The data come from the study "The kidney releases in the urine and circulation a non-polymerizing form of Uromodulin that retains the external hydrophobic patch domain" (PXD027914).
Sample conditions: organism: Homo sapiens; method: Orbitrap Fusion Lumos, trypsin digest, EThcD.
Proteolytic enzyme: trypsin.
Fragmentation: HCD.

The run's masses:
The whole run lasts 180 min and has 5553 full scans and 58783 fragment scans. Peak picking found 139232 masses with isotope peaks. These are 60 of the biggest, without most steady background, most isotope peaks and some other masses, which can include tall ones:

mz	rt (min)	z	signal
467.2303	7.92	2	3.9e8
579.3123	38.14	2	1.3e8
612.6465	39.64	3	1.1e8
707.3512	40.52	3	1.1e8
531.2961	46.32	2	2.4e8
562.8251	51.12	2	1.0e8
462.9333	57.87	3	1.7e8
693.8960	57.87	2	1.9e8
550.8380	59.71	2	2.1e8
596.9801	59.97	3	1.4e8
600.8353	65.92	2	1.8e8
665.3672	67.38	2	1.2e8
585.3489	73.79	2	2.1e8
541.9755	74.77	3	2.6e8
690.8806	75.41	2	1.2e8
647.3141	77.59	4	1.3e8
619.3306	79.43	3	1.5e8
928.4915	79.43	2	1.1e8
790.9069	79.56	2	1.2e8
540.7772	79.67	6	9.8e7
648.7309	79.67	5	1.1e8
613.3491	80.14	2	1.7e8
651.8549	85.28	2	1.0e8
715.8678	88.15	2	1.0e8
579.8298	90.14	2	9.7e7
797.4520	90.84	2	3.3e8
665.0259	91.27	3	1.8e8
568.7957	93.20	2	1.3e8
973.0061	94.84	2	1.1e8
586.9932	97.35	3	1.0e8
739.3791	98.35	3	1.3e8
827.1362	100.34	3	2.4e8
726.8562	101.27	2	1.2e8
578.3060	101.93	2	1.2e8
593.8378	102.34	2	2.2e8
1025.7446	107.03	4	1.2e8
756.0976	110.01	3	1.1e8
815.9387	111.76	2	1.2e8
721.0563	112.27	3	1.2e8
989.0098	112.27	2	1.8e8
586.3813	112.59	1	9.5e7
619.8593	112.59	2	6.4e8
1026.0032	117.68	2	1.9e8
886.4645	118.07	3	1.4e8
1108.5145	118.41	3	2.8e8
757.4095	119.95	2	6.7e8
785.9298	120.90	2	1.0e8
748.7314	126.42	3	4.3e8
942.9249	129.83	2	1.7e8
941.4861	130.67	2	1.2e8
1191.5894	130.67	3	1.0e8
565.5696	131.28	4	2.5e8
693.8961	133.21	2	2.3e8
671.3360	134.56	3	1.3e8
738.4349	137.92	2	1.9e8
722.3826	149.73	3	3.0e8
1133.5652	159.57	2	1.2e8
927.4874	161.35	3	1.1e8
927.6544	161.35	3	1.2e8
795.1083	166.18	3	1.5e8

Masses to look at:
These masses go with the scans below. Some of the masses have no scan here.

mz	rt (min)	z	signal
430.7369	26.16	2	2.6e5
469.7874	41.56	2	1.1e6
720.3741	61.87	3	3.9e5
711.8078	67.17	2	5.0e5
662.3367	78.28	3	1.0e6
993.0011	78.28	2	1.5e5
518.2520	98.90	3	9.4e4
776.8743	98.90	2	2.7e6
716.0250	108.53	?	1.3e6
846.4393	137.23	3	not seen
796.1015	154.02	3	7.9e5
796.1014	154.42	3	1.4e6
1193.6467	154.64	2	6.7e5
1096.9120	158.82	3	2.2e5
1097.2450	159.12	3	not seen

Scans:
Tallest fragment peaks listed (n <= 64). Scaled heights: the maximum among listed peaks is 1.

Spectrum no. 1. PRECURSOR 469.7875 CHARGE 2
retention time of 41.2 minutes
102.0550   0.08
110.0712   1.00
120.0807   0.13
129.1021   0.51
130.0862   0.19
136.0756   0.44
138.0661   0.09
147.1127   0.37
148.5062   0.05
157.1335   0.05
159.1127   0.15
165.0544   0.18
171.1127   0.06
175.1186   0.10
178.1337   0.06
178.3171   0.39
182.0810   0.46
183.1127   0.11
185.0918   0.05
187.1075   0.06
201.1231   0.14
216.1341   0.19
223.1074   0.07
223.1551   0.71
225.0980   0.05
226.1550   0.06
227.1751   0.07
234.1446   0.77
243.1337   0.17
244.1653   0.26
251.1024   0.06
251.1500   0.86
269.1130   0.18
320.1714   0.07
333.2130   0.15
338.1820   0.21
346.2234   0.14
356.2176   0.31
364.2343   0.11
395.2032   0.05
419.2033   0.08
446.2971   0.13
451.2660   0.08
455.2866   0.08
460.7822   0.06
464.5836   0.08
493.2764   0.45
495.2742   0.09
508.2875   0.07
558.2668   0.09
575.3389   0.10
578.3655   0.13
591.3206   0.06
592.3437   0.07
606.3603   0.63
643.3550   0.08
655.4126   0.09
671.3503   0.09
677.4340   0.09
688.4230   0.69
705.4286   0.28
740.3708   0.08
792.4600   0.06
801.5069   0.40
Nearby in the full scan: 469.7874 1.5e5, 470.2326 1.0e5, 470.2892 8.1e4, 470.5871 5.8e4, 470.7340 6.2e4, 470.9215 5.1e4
Hits:
1) HLLELVSK, 99%
Annotated peaks: 102.0550 = Imm-E | 110.0712 = Imm-H | 129.1021 = y1-18 | 130.0862 = y1-17 | 147.1127 = y1 | 159.1127 = int. VS-28 | 187.1075 = int. VS | 216.1341 = y2-18 | 223.1551 = a2 | 227.1751 = int. LL | 234.1446 = y2 | 243.1337 = int. LE | 251.1500 = b2 | 333.2130 = y3 | 346.2234 = b3-18 | 356.2176 = int. LLE | 364.2343 = b3 | 446.2971 = y4 | 455.2866 = int. LELV | 460.7822 = precursor-18^2+ | 493.2764 = b4 | 575.3389 = y5 | 578.3655 = a5 | 606.3603 = b5 | 677.4340 = a6 | 688.4230 = y6 | 705.4286 = b6 | 792.4600 = b7 | 801.5069 = y7

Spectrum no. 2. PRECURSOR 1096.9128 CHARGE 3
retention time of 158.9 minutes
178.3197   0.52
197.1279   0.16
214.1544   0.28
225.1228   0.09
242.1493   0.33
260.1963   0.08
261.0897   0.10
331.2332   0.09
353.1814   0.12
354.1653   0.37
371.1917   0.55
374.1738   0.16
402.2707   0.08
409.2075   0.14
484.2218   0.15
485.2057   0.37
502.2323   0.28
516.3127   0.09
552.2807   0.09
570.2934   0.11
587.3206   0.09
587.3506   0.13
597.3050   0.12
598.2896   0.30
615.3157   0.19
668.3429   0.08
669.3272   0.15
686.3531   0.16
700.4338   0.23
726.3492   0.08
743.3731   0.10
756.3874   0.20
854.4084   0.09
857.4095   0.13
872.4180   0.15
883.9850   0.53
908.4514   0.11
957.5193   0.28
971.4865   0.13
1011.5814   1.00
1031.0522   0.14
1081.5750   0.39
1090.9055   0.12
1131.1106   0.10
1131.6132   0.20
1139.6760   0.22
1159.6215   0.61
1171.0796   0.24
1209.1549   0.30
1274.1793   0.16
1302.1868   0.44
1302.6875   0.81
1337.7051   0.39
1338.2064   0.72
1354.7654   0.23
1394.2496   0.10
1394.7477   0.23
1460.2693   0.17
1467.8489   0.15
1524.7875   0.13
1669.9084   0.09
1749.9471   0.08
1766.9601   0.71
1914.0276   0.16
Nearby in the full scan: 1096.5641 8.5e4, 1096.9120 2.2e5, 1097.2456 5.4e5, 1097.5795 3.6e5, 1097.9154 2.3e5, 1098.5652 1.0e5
Hits:
1) QLEMLAGEVGVTFFPSDLSQKPVDIANAAIK, 99%
Annotated peaks: 197.1279 = int. PV | 214.1544 = a2 | 225.1228 = b2-17 | 242.1493 = b2 | 260.1963 = y2 | 261.0897 = int. EM | 331.2332 = y3 | 353.1814 = b3-18 | 354.1653 = b3-17 | 371.1917 = b3 | 374.1738 = int. LEM | 402.2707 = y4 | 484.2218 = b4-18 | 485.2057 = b4-17 | 502.2323 = b4 | 516.3127 = y5 | 587.3206 = a5 | 587.3506 = y6 | 597.3050 = b5-18 | 598.2896 = b5-17 | 615.3157 = b5 | 668.3429 = b6-18 | 669.3272 = b6-17 | 686.3531 = b6 | 700.4338 = y7 | 726.3492 = b7-17 | 743.3731 = b7 | 854.4084 = b8-18 | 872.4180 = b8 | 883.9850 = y17^2+ | 957.5193 = y18^2+ | 971.4865 = b9 | 1011.5814 = y10 | 1031.0522 = y19^2+ | 1081.5750 = y20^2+ | 1090.9055 = precursor-18^3+ | 1131.1106 = y21^2+ | 1131.6132 = y21^2+ isotope | 1139.6760 = y11 | 1159.6215 = y22^2+ | 1209.1549 = y23^2+ | 1302.1868 = y25^2+ | 1302.6875 = y25^2+ isotope | 1337.7051 = y26^2+ | 1338.2064 = y26^2+ isotope | 1354.7654 = y13 | 1394.2496 = y27^2+ | 1394.7477 = y27^2+ isotope | 1467.8489 = y14 | 1669.9084 = y16 | 1749.9471 = y17-17 | 1766.9601 = y17 | 1914.0276 = y18

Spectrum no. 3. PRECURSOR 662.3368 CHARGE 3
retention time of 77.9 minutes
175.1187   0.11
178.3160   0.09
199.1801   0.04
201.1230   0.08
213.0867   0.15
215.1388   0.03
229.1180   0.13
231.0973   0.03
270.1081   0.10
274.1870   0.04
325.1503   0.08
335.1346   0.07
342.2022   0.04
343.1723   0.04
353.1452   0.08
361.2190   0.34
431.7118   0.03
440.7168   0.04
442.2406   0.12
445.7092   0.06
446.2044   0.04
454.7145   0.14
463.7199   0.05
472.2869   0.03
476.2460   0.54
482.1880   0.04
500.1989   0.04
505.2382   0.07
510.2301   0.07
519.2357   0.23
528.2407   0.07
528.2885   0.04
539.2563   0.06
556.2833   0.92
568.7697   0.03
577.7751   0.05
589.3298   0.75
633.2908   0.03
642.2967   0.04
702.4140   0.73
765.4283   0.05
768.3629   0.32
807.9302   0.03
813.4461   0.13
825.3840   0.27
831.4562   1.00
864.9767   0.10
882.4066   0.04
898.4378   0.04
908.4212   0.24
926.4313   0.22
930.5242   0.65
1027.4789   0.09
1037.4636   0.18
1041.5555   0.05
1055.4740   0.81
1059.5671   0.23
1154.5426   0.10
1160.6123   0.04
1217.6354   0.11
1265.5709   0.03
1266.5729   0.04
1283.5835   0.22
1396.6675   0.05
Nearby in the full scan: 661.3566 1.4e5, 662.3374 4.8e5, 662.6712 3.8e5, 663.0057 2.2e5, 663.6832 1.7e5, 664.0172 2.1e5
Hits:
1) RGEVNPDGTEVELIDSVR, 99%
Annotated peaks: 175.1187 = y1 | 201.1230 = int. EV-28 | 213.0867 = int. PD | 229.1180 = int. EV | 231.0973 = int. TE | 270.1081 = int. PDG | 274.1870 = y2 | 342.2022 = int. VEL | 343.1723 = b3 | 361.2190 = y3 | 442.2406 = b4 | 454.7145 = b9-18^2+ | 463.7199 = b9^2+ | 476.2460 = y4 | 500.1989 = int. PDGTE | 519.2357 = b10-18^2+ | 528.2407 = b10^2+ | 528.2885 = a5 | 539.2563 = b5-17 | 556.2833 = b5 | 568.7697 = b11-18^2+ | 577.7751 = b11^2+ | 589.3298 = y5 | 633.2908 = b12-18^2+ | 642.2967 = b12^2+ | 702.4140 = y6 | 768.3629 = b7 | 813.4461 = y7-18 | 825.3840 = b8 | 831.4562 = y7 | 898.4378 = a9 | 908.4212 = b9-18 | 926.4313 = b9 | 930.5242 = y8 | 1027.4789 = a10 | 1037.4636 = b10-18 | 1041.5555 = y9-18 | 1055.4740 = b10 | 1059.5671 = y9 | 1154.5426 = b11 | 1160.6123 = y10 | 1217.6354 = y11 | 1265.5709 = b12-18 | 1266.5729 = b12-18 isotope | 1283.5835 = b12 | 1396.6675 = b13

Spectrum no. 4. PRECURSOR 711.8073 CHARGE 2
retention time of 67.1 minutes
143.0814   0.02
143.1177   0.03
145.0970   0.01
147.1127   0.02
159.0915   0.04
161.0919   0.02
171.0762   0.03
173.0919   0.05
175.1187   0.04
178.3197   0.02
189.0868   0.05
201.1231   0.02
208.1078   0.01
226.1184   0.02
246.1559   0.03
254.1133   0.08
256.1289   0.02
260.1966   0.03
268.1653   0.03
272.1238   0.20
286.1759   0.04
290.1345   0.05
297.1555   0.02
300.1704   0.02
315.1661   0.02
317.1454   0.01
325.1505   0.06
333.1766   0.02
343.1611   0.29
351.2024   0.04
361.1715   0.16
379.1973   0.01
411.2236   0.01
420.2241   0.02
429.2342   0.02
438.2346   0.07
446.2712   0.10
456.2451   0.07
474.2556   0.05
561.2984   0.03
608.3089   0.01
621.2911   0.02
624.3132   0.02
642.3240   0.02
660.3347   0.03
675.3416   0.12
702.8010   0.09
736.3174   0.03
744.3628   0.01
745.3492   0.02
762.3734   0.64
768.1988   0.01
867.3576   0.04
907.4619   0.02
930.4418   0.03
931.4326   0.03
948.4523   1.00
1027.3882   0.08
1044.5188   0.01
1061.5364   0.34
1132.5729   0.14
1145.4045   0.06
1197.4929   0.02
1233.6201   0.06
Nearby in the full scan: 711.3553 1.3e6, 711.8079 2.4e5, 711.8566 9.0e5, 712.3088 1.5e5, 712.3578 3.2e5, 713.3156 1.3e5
Hits:
1) QPAVC[Carbamidomethyl]MDMDDIK, 90%
Annotated peaks: 147.1127 = y1 | 208.1078 = b2-18 | 226.1184 = b2 | 260.1966 = y2 | 297.1555 = b3 | 379.1973 = b4-17 | 621.2911 = y5 | 702.8010 = precursor-18^2+ | 736.3174 = y6 | 867.3576 = y7 | 1027.3882 = y8 | 1145.4045 = b10-18 | 1197.4929 = y10
Probably mixed in: STTALWSNDSLAR (2+, m/z 711.35): 175.1187 = y1 | 189.0868 = b2 | 246.1559 = y2 | 290.1345 = b3 | 361.1715 = b4 | 446.2712 = y4 | 474.2556 = b5 | 561.2984 = y5 | 660.3347 = b6 | 675.3416 = y6 | 762.3734 = y7 | 948.4523 = y8 | 1061.5364 = y9 | 1132.5729 = y10 | 1233.6201 = y11

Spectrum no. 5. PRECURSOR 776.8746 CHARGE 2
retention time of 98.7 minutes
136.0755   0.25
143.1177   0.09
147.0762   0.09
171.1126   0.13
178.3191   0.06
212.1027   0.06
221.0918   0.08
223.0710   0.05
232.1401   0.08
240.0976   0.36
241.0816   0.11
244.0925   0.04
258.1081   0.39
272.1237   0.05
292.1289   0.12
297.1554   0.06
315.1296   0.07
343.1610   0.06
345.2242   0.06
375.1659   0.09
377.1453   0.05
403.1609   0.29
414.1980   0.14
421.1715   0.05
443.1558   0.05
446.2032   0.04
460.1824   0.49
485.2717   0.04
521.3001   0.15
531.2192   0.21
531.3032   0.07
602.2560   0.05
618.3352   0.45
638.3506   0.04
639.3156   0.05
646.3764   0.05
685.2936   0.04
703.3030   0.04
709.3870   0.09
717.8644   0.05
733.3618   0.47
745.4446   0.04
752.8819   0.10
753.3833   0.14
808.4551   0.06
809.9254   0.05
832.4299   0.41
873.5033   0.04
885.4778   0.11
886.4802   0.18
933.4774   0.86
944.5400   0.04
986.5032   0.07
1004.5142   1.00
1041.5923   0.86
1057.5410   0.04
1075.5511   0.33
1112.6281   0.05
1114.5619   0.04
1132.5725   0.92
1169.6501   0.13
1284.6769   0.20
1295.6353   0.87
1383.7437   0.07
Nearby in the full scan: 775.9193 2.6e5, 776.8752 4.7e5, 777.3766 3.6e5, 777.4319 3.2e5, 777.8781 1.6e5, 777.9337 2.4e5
Hits:
1) EQYGAATVDSWLRG, 99%
Annotated peaks: 136.0755 = Imm-Y | 221.0918 = int. YG | 232.1401 = y2 | 240.0976 = b2-18 | 241.0816 = b2-17 | 258.1081 = b2 | 292.1289 = int. QY | 345.2242 = y3 | 403.1609 = b3-18 | 421.1715 = b3 | 460.1824 = b4-18 | 531.2192 = b5-18 | 531.3032 = y4 | 602.2560 = b6-18 | 618.3352 = y5 | 639.3156 = y12-18^2+ | 703.3030 = b7-18 | 733.3618 = y6 | 832.4299 = y7 | 933.4774 = y8 | 986.5032 = y9-18 | 1004.5142 = y9 | 1057.5410 = y10-18 | 1075.5511 = y10 | 1114.5619 = y11-18 | 1132.5725 = y11 | 1295.6353 = y12
Probably mixed in: AVVDGAPAQVLEAVSK (2+, m/z 777.43): 171.1126 = b2 | 646.3764 = y6 | 745.4446 = y7 | 873.5033 = y8 | 944.5400 = y9 | 1041.5923 = y10 | 1112.6281 = y11 | 1169.6501 = y12 | 1284.6769 = y13 | 1383.7437 = y14

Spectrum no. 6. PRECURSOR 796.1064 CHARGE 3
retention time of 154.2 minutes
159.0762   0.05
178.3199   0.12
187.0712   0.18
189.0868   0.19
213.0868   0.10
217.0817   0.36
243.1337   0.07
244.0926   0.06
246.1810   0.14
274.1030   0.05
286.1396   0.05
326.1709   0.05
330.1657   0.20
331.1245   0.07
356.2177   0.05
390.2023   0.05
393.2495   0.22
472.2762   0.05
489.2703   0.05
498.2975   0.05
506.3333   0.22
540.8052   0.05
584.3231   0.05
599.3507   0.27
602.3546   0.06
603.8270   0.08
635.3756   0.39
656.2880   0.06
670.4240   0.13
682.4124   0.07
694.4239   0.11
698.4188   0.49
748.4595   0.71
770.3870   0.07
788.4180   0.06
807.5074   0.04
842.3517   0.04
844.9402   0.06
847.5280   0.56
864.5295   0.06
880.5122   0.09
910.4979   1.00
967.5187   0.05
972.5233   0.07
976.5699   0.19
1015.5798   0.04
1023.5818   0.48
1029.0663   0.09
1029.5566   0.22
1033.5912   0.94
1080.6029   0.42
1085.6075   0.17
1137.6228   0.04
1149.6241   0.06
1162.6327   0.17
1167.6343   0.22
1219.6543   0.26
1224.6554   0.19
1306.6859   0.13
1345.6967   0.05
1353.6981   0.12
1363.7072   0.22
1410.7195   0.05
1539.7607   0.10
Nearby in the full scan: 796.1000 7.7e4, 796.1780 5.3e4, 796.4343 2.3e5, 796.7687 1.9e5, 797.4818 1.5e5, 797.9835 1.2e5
Hits:
1) SELIRVPDIGSGEGEVIELFVK, 90%
Annotated peaks: 159.0762 = int. GE-28 | 187.0712 = int. GE | 189.0868 = a2 | 213.0868 = int. PD | 217.0817 = b2 | 243.1337 = int. EL | 244.0926 = int. GEG | 246.1810 = y2 | 274.1030 = int. SGE | 286.1396 = int. DIG | 326.1709 = int. PDI | 330.1657 = b3 | 331.1245 = int. GSGE | 356.2177 = int. ELI | 390.2023 = int. ELF | 393.2495 = y3 | 489.2703 = int. ELFV | 506.3333 = y4 | 540.8052 = b10^2+ | 584.3231 = b11^2+ | 599.3507 = b5 | 603.8270 = b12-18^2+ | 635.3756 = y5 | 670.4240 = a6 | 698.4188 = b6 | 748.4595 = y6 | 770.3870 = b15^2+ | 844.9402 = y16^2+ | 847.5280 = y7 | 910.4979 = b8 | 972.5233 = y18^2+ | 976.5699 = y8 | 1015.5798 = y9-18 | 1023.5818 = b9 | 1029.0663 = y19^2+ | 1033.5912 = y9 | 1080.6029 = b10 | 1085.6075 = y20^2+ | 1149.6241 = b11-18 | 1162.6327 = y10 | 1167.6343 = b11 | 1219.6543 = y11 | 1224.6554 = b12 | 1306.6859 = y12 | 1345.6967 = y13-18 | 1353.6981 = b13 | 1363.7072 = y13 | 1410.7195 = b14 | 1539.7607 = b15

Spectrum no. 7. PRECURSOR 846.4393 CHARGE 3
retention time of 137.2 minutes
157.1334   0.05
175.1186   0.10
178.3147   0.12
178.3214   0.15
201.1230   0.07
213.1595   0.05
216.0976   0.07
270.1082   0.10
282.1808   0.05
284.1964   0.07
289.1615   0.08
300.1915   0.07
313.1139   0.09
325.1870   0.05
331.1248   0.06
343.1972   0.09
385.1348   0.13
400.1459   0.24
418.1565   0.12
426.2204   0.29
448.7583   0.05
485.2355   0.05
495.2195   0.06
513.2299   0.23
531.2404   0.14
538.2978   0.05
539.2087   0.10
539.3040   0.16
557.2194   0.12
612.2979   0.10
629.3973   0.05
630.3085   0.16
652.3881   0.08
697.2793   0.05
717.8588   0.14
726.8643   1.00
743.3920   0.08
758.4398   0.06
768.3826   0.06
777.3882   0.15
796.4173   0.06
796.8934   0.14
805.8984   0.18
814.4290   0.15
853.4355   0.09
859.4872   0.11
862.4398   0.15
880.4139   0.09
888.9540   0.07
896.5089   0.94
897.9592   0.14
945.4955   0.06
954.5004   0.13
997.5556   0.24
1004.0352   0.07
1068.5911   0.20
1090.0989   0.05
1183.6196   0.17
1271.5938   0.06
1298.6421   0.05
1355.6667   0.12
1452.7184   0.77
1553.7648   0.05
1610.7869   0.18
Hits:
1) DSQSLVLAIGTPGDDATPFLIHNR, 99%
Annotated peaks: 175.1186 = y1 | 201.1230 = int. SL | 213.1595 = int. LV | 216.0976 = int. SQ | 270.1082 = int. PGD | 282.1808 = int. SLV-18 | 284.1964 = int. VLA | 289.1615 = y2 | 300.1915 = int. SLV | 313.1139 = b3-18 | 331.1248 = b3 | 343.1972 = int. AIGT | 385.1348 = int. PGDD | 400.1459 = b4-18 | 418.1565 = b4 | 426.2204 = y3 | 448.7583 = y7^2+ | 513.2299 = b5-18 | 531.2404 = b5 | 539.3040 = y4 | 557.2194 = int. PGDDAT | 612.2979 = b6-18 | 630.3085 = b6 | 652.3881 = y5 | 717.8588 = y13-18^2+ | 726.8643 = y13^2+ | 743.3920 = b7 | 768.3826 = y14-18^2+ | 777.3882 = y14^2+ | 796.4173 = b8-18 | 796.8934 = y15-18^2+ | 805.8984 = y15^2+ | 814.4290 = b8 | 853.4355 = y16-18^2+ | 862.4398 = y16^2+ | 888.9540 = y17-18^2+ | 896.5089 = y7 | 897.9592 = y17^2+ | 945.4955 = y18-18^2+ | 954.5004 = y18^2+ | 997.5556 = y8 | 1004.0352 = y19^2+ | 1068.5911 = y9 | 1183.6196 = y10 | 1298.6421 = y11 | 1355.6667 = y12 | 1452.7184 = y13 | 1553.7648 = y14 | 1610.7869 = y15

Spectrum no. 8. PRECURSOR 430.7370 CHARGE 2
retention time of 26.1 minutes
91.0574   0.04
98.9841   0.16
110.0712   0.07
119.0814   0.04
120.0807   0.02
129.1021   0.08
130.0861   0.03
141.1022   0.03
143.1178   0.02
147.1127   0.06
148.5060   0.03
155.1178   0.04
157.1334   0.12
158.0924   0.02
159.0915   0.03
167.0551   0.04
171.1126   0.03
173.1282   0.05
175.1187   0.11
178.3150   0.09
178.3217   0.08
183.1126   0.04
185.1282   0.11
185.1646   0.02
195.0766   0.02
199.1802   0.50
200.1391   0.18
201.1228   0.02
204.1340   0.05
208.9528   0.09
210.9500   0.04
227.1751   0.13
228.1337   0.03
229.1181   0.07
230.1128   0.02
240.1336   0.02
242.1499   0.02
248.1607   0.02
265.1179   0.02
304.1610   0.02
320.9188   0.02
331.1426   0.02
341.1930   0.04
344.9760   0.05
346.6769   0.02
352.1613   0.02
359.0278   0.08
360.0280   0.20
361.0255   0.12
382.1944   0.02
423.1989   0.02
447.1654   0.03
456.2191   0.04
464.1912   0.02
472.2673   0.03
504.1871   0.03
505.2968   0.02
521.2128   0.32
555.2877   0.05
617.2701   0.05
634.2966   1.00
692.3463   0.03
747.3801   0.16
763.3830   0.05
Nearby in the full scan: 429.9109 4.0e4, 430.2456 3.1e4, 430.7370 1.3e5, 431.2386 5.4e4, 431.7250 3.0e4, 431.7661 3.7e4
Hits:
1) IIIGC[Carbamidomethyl]ER, 98%
Annotated peaks: 143.1178 = int. IG-28 | 158.0924 = y1-17 | 171.1126 = int. IG | 175.1187 = y1 | 199.1802 = a2 | 227.1751 = b2 | 304.1610 = y2 | 331.1426 = int. IGC[Carbamidomethyl] | 447.1654 = y3-17 | 464.1912 = y3 | 504.1871 = y4-17 | 521.2128 = y4 | 617.2701 = y5-17 | 634.2966 = y5 | 747.3801 = y6
Probably mixed in: NIAIIAHVDHGK (3+, m/z 429.91): 147.1127 = y1 | 204.1340 = y2 | 228.1337 = b2 | 341.1930 = y3 | 456.2191 = y4 | 555.2877 = y5 | 692.3463 = y6 | 763.3830 = y7

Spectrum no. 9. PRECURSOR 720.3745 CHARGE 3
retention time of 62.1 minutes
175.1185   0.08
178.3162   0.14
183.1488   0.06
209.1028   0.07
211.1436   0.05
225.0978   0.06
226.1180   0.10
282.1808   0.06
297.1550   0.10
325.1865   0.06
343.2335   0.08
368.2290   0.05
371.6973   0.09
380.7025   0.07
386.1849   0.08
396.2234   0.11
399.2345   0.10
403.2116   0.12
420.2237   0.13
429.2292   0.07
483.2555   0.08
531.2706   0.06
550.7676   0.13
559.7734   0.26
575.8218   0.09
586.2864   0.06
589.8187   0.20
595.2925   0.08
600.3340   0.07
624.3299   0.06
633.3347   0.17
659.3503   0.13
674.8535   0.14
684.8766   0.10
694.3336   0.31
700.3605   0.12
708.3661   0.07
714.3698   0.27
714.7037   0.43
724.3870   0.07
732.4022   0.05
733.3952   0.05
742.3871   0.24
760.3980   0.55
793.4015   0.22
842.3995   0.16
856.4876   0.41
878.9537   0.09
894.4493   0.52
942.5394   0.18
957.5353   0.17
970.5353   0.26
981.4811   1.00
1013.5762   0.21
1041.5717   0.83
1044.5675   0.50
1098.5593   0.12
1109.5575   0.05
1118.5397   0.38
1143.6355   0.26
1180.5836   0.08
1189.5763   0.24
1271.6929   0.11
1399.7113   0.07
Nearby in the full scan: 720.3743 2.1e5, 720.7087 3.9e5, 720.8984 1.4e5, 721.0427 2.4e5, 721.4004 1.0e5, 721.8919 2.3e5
Hits: no confident match

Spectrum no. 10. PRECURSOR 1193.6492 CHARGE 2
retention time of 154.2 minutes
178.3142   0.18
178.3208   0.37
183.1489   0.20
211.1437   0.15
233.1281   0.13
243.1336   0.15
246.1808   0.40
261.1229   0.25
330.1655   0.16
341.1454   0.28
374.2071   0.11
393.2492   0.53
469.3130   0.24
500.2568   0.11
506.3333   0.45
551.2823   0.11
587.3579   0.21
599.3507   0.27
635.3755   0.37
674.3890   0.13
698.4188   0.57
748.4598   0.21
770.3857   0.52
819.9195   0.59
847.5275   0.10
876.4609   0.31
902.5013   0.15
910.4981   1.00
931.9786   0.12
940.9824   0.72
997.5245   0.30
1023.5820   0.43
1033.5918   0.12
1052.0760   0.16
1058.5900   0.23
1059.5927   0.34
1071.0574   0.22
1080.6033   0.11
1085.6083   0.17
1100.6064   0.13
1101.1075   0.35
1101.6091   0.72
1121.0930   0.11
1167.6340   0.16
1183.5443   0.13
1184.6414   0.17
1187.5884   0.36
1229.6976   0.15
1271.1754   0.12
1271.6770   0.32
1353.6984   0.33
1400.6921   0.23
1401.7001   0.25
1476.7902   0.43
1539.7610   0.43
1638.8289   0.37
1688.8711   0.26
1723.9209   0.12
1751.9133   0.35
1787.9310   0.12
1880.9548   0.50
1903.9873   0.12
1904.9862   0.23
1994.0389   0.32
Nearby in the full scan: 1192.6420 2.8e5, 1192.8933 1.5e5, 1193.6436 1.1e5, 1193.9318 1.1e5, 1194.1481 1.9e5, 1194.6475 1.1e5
The same neutral mass as scan 6, at another charge and at about the same time. Shared peaks include scan 6's y2, y3, y4, y5, y6, y7, y9 and y20^2+.
Hits:
1) SELIRVPDIGSGEGEVIELFVK, 99%
Annotated peaks: 243.1336 = int. EL | 246.1808 = y2 | 330.1655 = b3 | 393.2492 = y3 | 506.3333 = y4 | 599.3507 = b5 | 635.3755 = y5 | 698.4188 = b6 | 748.4598 = y6 | 770.3857 = b15^2+ | 819.9195 = b16^2+ | 847.5275 = y7 | 876.4609 = b17^2+ | 910.4981 = b8 | 931.9786 = b18-18^2+ | 940.9824 = b18^2+ | 997.5245 = b19^2+ | 1023.5820 = b9 | 1033.5918 = y9 | 1071.0574 = b20^2+ | 1080.6033 = b10 | 1085.6083 = y20^2+ | 1167.6340 = b11 | 1184.6414 = precursor-18^2+ | 1353.6984 = b13 | 1476.7902 = y14 | 1539.7610 = b15 | 1638.8289 = b16 | 1688.8711 = y16 | 1723.9209 = a17 | 1751.9133 = b17 | 1787.9310 = y17 | 1880.9548 = b18 | 1994.0389 = b19

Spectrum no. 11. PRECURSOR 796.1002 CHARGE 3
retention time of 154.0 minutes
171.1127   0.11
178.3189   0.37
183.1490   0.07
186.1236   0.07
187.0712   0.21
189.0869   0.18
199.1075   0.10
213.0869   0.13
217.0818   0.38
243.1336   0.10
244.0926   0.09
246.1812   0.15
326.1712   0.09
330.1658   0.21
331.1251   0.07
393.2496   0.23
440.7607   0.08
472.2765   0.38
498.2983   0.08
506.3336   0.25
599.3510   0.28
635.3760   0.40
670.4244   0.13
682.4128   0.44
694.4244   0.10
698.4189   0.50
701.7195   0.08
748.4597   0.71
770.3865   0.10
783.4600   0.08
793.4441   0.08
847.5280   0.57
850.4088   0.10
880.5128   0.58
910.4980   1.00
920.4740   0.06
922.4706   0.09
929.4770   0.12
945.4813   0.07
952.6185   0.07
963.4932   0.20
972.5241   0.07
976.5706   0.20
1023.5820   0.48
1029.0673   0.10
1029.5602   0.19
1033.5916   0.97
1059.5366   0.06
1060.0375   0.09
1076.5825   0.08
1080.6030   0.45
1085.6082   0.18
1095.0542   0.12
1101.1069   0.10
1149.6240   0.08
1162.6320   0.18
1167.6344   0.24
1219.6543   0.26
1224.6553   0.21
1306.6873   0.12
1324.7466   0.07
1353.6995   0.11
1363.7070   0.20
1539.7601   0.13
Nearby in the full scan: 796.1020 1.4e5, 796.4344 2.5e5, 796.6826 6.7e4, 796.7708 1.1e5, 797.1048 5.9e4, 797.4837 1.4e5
Same neutral mass as scan 10, at another charge and at about the same time. Shared peaks include that scan's y2, y3, y4, y5, y6, y7, y9 and y20^2+.
Hits:
1) SELIRVPDIGSGEGEVIELFVK, 99%
Annotated peaks: 171.1127 = int. IG | 187.0712 = int. GE | 189.0869 = a2 | 213.0869 = int. PD | 217.0818 = b2 | 243.1336 = int. EL | 244.0926 = int. GEG | 246.1812 = y2 | 326.1712 = int. PDI | 330.1658 = b3 | 331.1251 = int. GSGE | 393.2496 = y3 | 506.3336 = y4 | 599.3510 = b5 | 635.3760 = y5 | 670.4244 = a6 | 698.4189 = b6 | 748.4597 = y6 | 770.3865 = b15^2+ | 847.5280 = y7 | 910.4980 = b8 | 972.5241 = y18^2+ | 976.5706 = y8 | 1023.5820 = b9 | 1029.0673 = y19^2+ | 1029.5602 = y19^2+ isotope | 1033.5916 = y9 | 1080.6030 = b10 | 1085.6082 = y20^2+ | 1149.6240 = b11-18 | 1162.6320 = y10 | 1167.6344 = b11 | 1219.6543 = y11 | 1224.6553 = b12 | 1306.6873 = y12 | 1353.6995 = b13 | 1363.7070 = y13 | 1539.7601 = b15

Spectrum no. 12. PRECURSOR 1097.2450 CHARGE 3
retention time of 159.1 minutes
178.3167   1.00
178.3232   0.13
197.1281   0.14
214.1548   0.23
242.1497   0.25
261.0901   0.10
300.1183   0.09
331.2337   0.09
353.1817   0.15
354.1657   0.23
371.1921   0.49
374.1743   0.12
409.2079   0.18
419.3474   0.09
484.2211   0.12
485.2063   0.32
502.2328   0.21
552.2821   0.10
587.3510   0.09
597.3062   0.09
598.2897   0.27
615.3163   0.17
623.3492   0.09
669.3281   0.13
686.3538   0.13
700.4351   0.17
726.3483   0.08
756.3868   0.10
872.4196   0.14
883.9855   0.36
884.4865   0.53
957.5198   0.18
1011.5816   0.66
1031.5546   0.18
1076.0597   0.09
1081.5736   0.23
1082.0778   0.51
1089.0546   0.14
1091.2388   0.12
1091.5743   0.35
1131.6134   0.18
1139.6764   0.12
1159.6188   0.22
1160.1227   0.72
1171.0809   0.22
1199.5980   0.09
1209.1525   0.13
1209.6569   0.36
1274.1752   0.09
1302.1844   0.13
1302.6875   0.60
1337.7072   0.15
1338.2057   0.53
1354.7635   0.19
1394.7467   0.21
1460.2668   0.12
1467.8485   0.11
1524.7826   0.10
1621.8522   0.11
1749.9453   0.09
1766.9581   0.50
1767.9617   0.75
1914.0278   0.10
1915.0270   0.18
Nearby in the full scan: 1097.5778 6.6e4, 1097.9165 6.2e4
Hits:
1) QLEMLAGEVGVTFFPSDLSQKPVDIANAAIK with an M+1 precursor, 99%
Annotated peaks: 197.1281 = int. PV | 214.1548 = a2 | 242.1497 = b2 | 261.0901 = int. EM | 300.1183 = int. PSD | 331.2337 = y3 | 353.1817 = b3-18 | 354.1657 = b3-17 | 371.1921 = b3 | 374.1743 = int. LEM | 484.2211 = b4-18 | 485.2063 = b4-17 | 502.2328 = b4 | 587.3510 = y6 | 597.3062 = b5-18 | 598.2897 = b5-17 | 615.3163 = b5 | 669.3281 = b6-17 | 686.3538 = b6 | 700.4351 = y7 | 726.3483 = b7-17 | 872.4196 = b8 | 883.9855 = y17^2+ | 884.4865 = y17^2+ isotope | 957.5198 = y18^2+ | 1011.5816 = y10 | 1081.5736 = y20^2+ | 1082.0778 = y20^2+ isotope | 1091.2388 = precursor-17^3+ | 1091.5743 = precursor-17^3+ isotope | 1139.6764 = y11 | 1159.6188 = y22^2+ | 1160.1227 = y22^2+ isotope | 1209.1525 = y23^2+ | 1209.6569 = y23^2+ isotope | 1302.1844 = y25^2+ | 1302.6875 = y25^2+ isotope | 1337.7072 = y26^2+ | 1338.2057 = y26^2+ isotope | 1354.7635 = y13 | 1467.8485 = y14 | 1749.9453 = y17-17 | 1766.9581 = y17 | 1767.9617 = y17 isotope | 1914.0278 = y18 | 1915.0270 = y18 isotope

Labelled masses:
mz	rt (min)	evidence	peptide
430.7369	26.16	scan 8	IIIGC[Carbamidomethyl]ER
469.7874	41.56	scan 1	HLLELVSK
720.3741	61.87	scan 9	not assigned
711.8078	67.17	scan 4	QPAVC[Carbamidomethyl]MDMDDIK
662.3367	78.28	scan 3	RGEVNPDGTEVELIDSVR
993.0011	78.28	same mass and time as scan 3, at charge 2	RGEVNPDGTEVELIDSVR
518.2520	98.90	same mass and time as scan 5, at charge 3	EQYGAATVDSWLRG
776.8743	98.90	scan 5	EQYGAATVDSWLRG
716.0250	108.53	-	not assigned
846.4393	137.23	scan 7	DSQSLVLAIGTPGDDATPFLIHNR
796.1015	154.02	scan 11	SELIRVPDIGSGEGEVIELFVK
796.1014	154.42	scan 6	SELIRVPDIGSGEGEVIELFVK
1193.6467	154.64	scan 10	SELIRVPDIGSGEGEVIELFVK
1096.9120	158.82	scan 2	QLEMLAGEVGVTFFPSDLSQKPVDIANAAIK
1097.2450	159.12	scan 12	QLEMLAGEVGVTFFPSDLSQKPVDIANAAIK with an M+1 precursor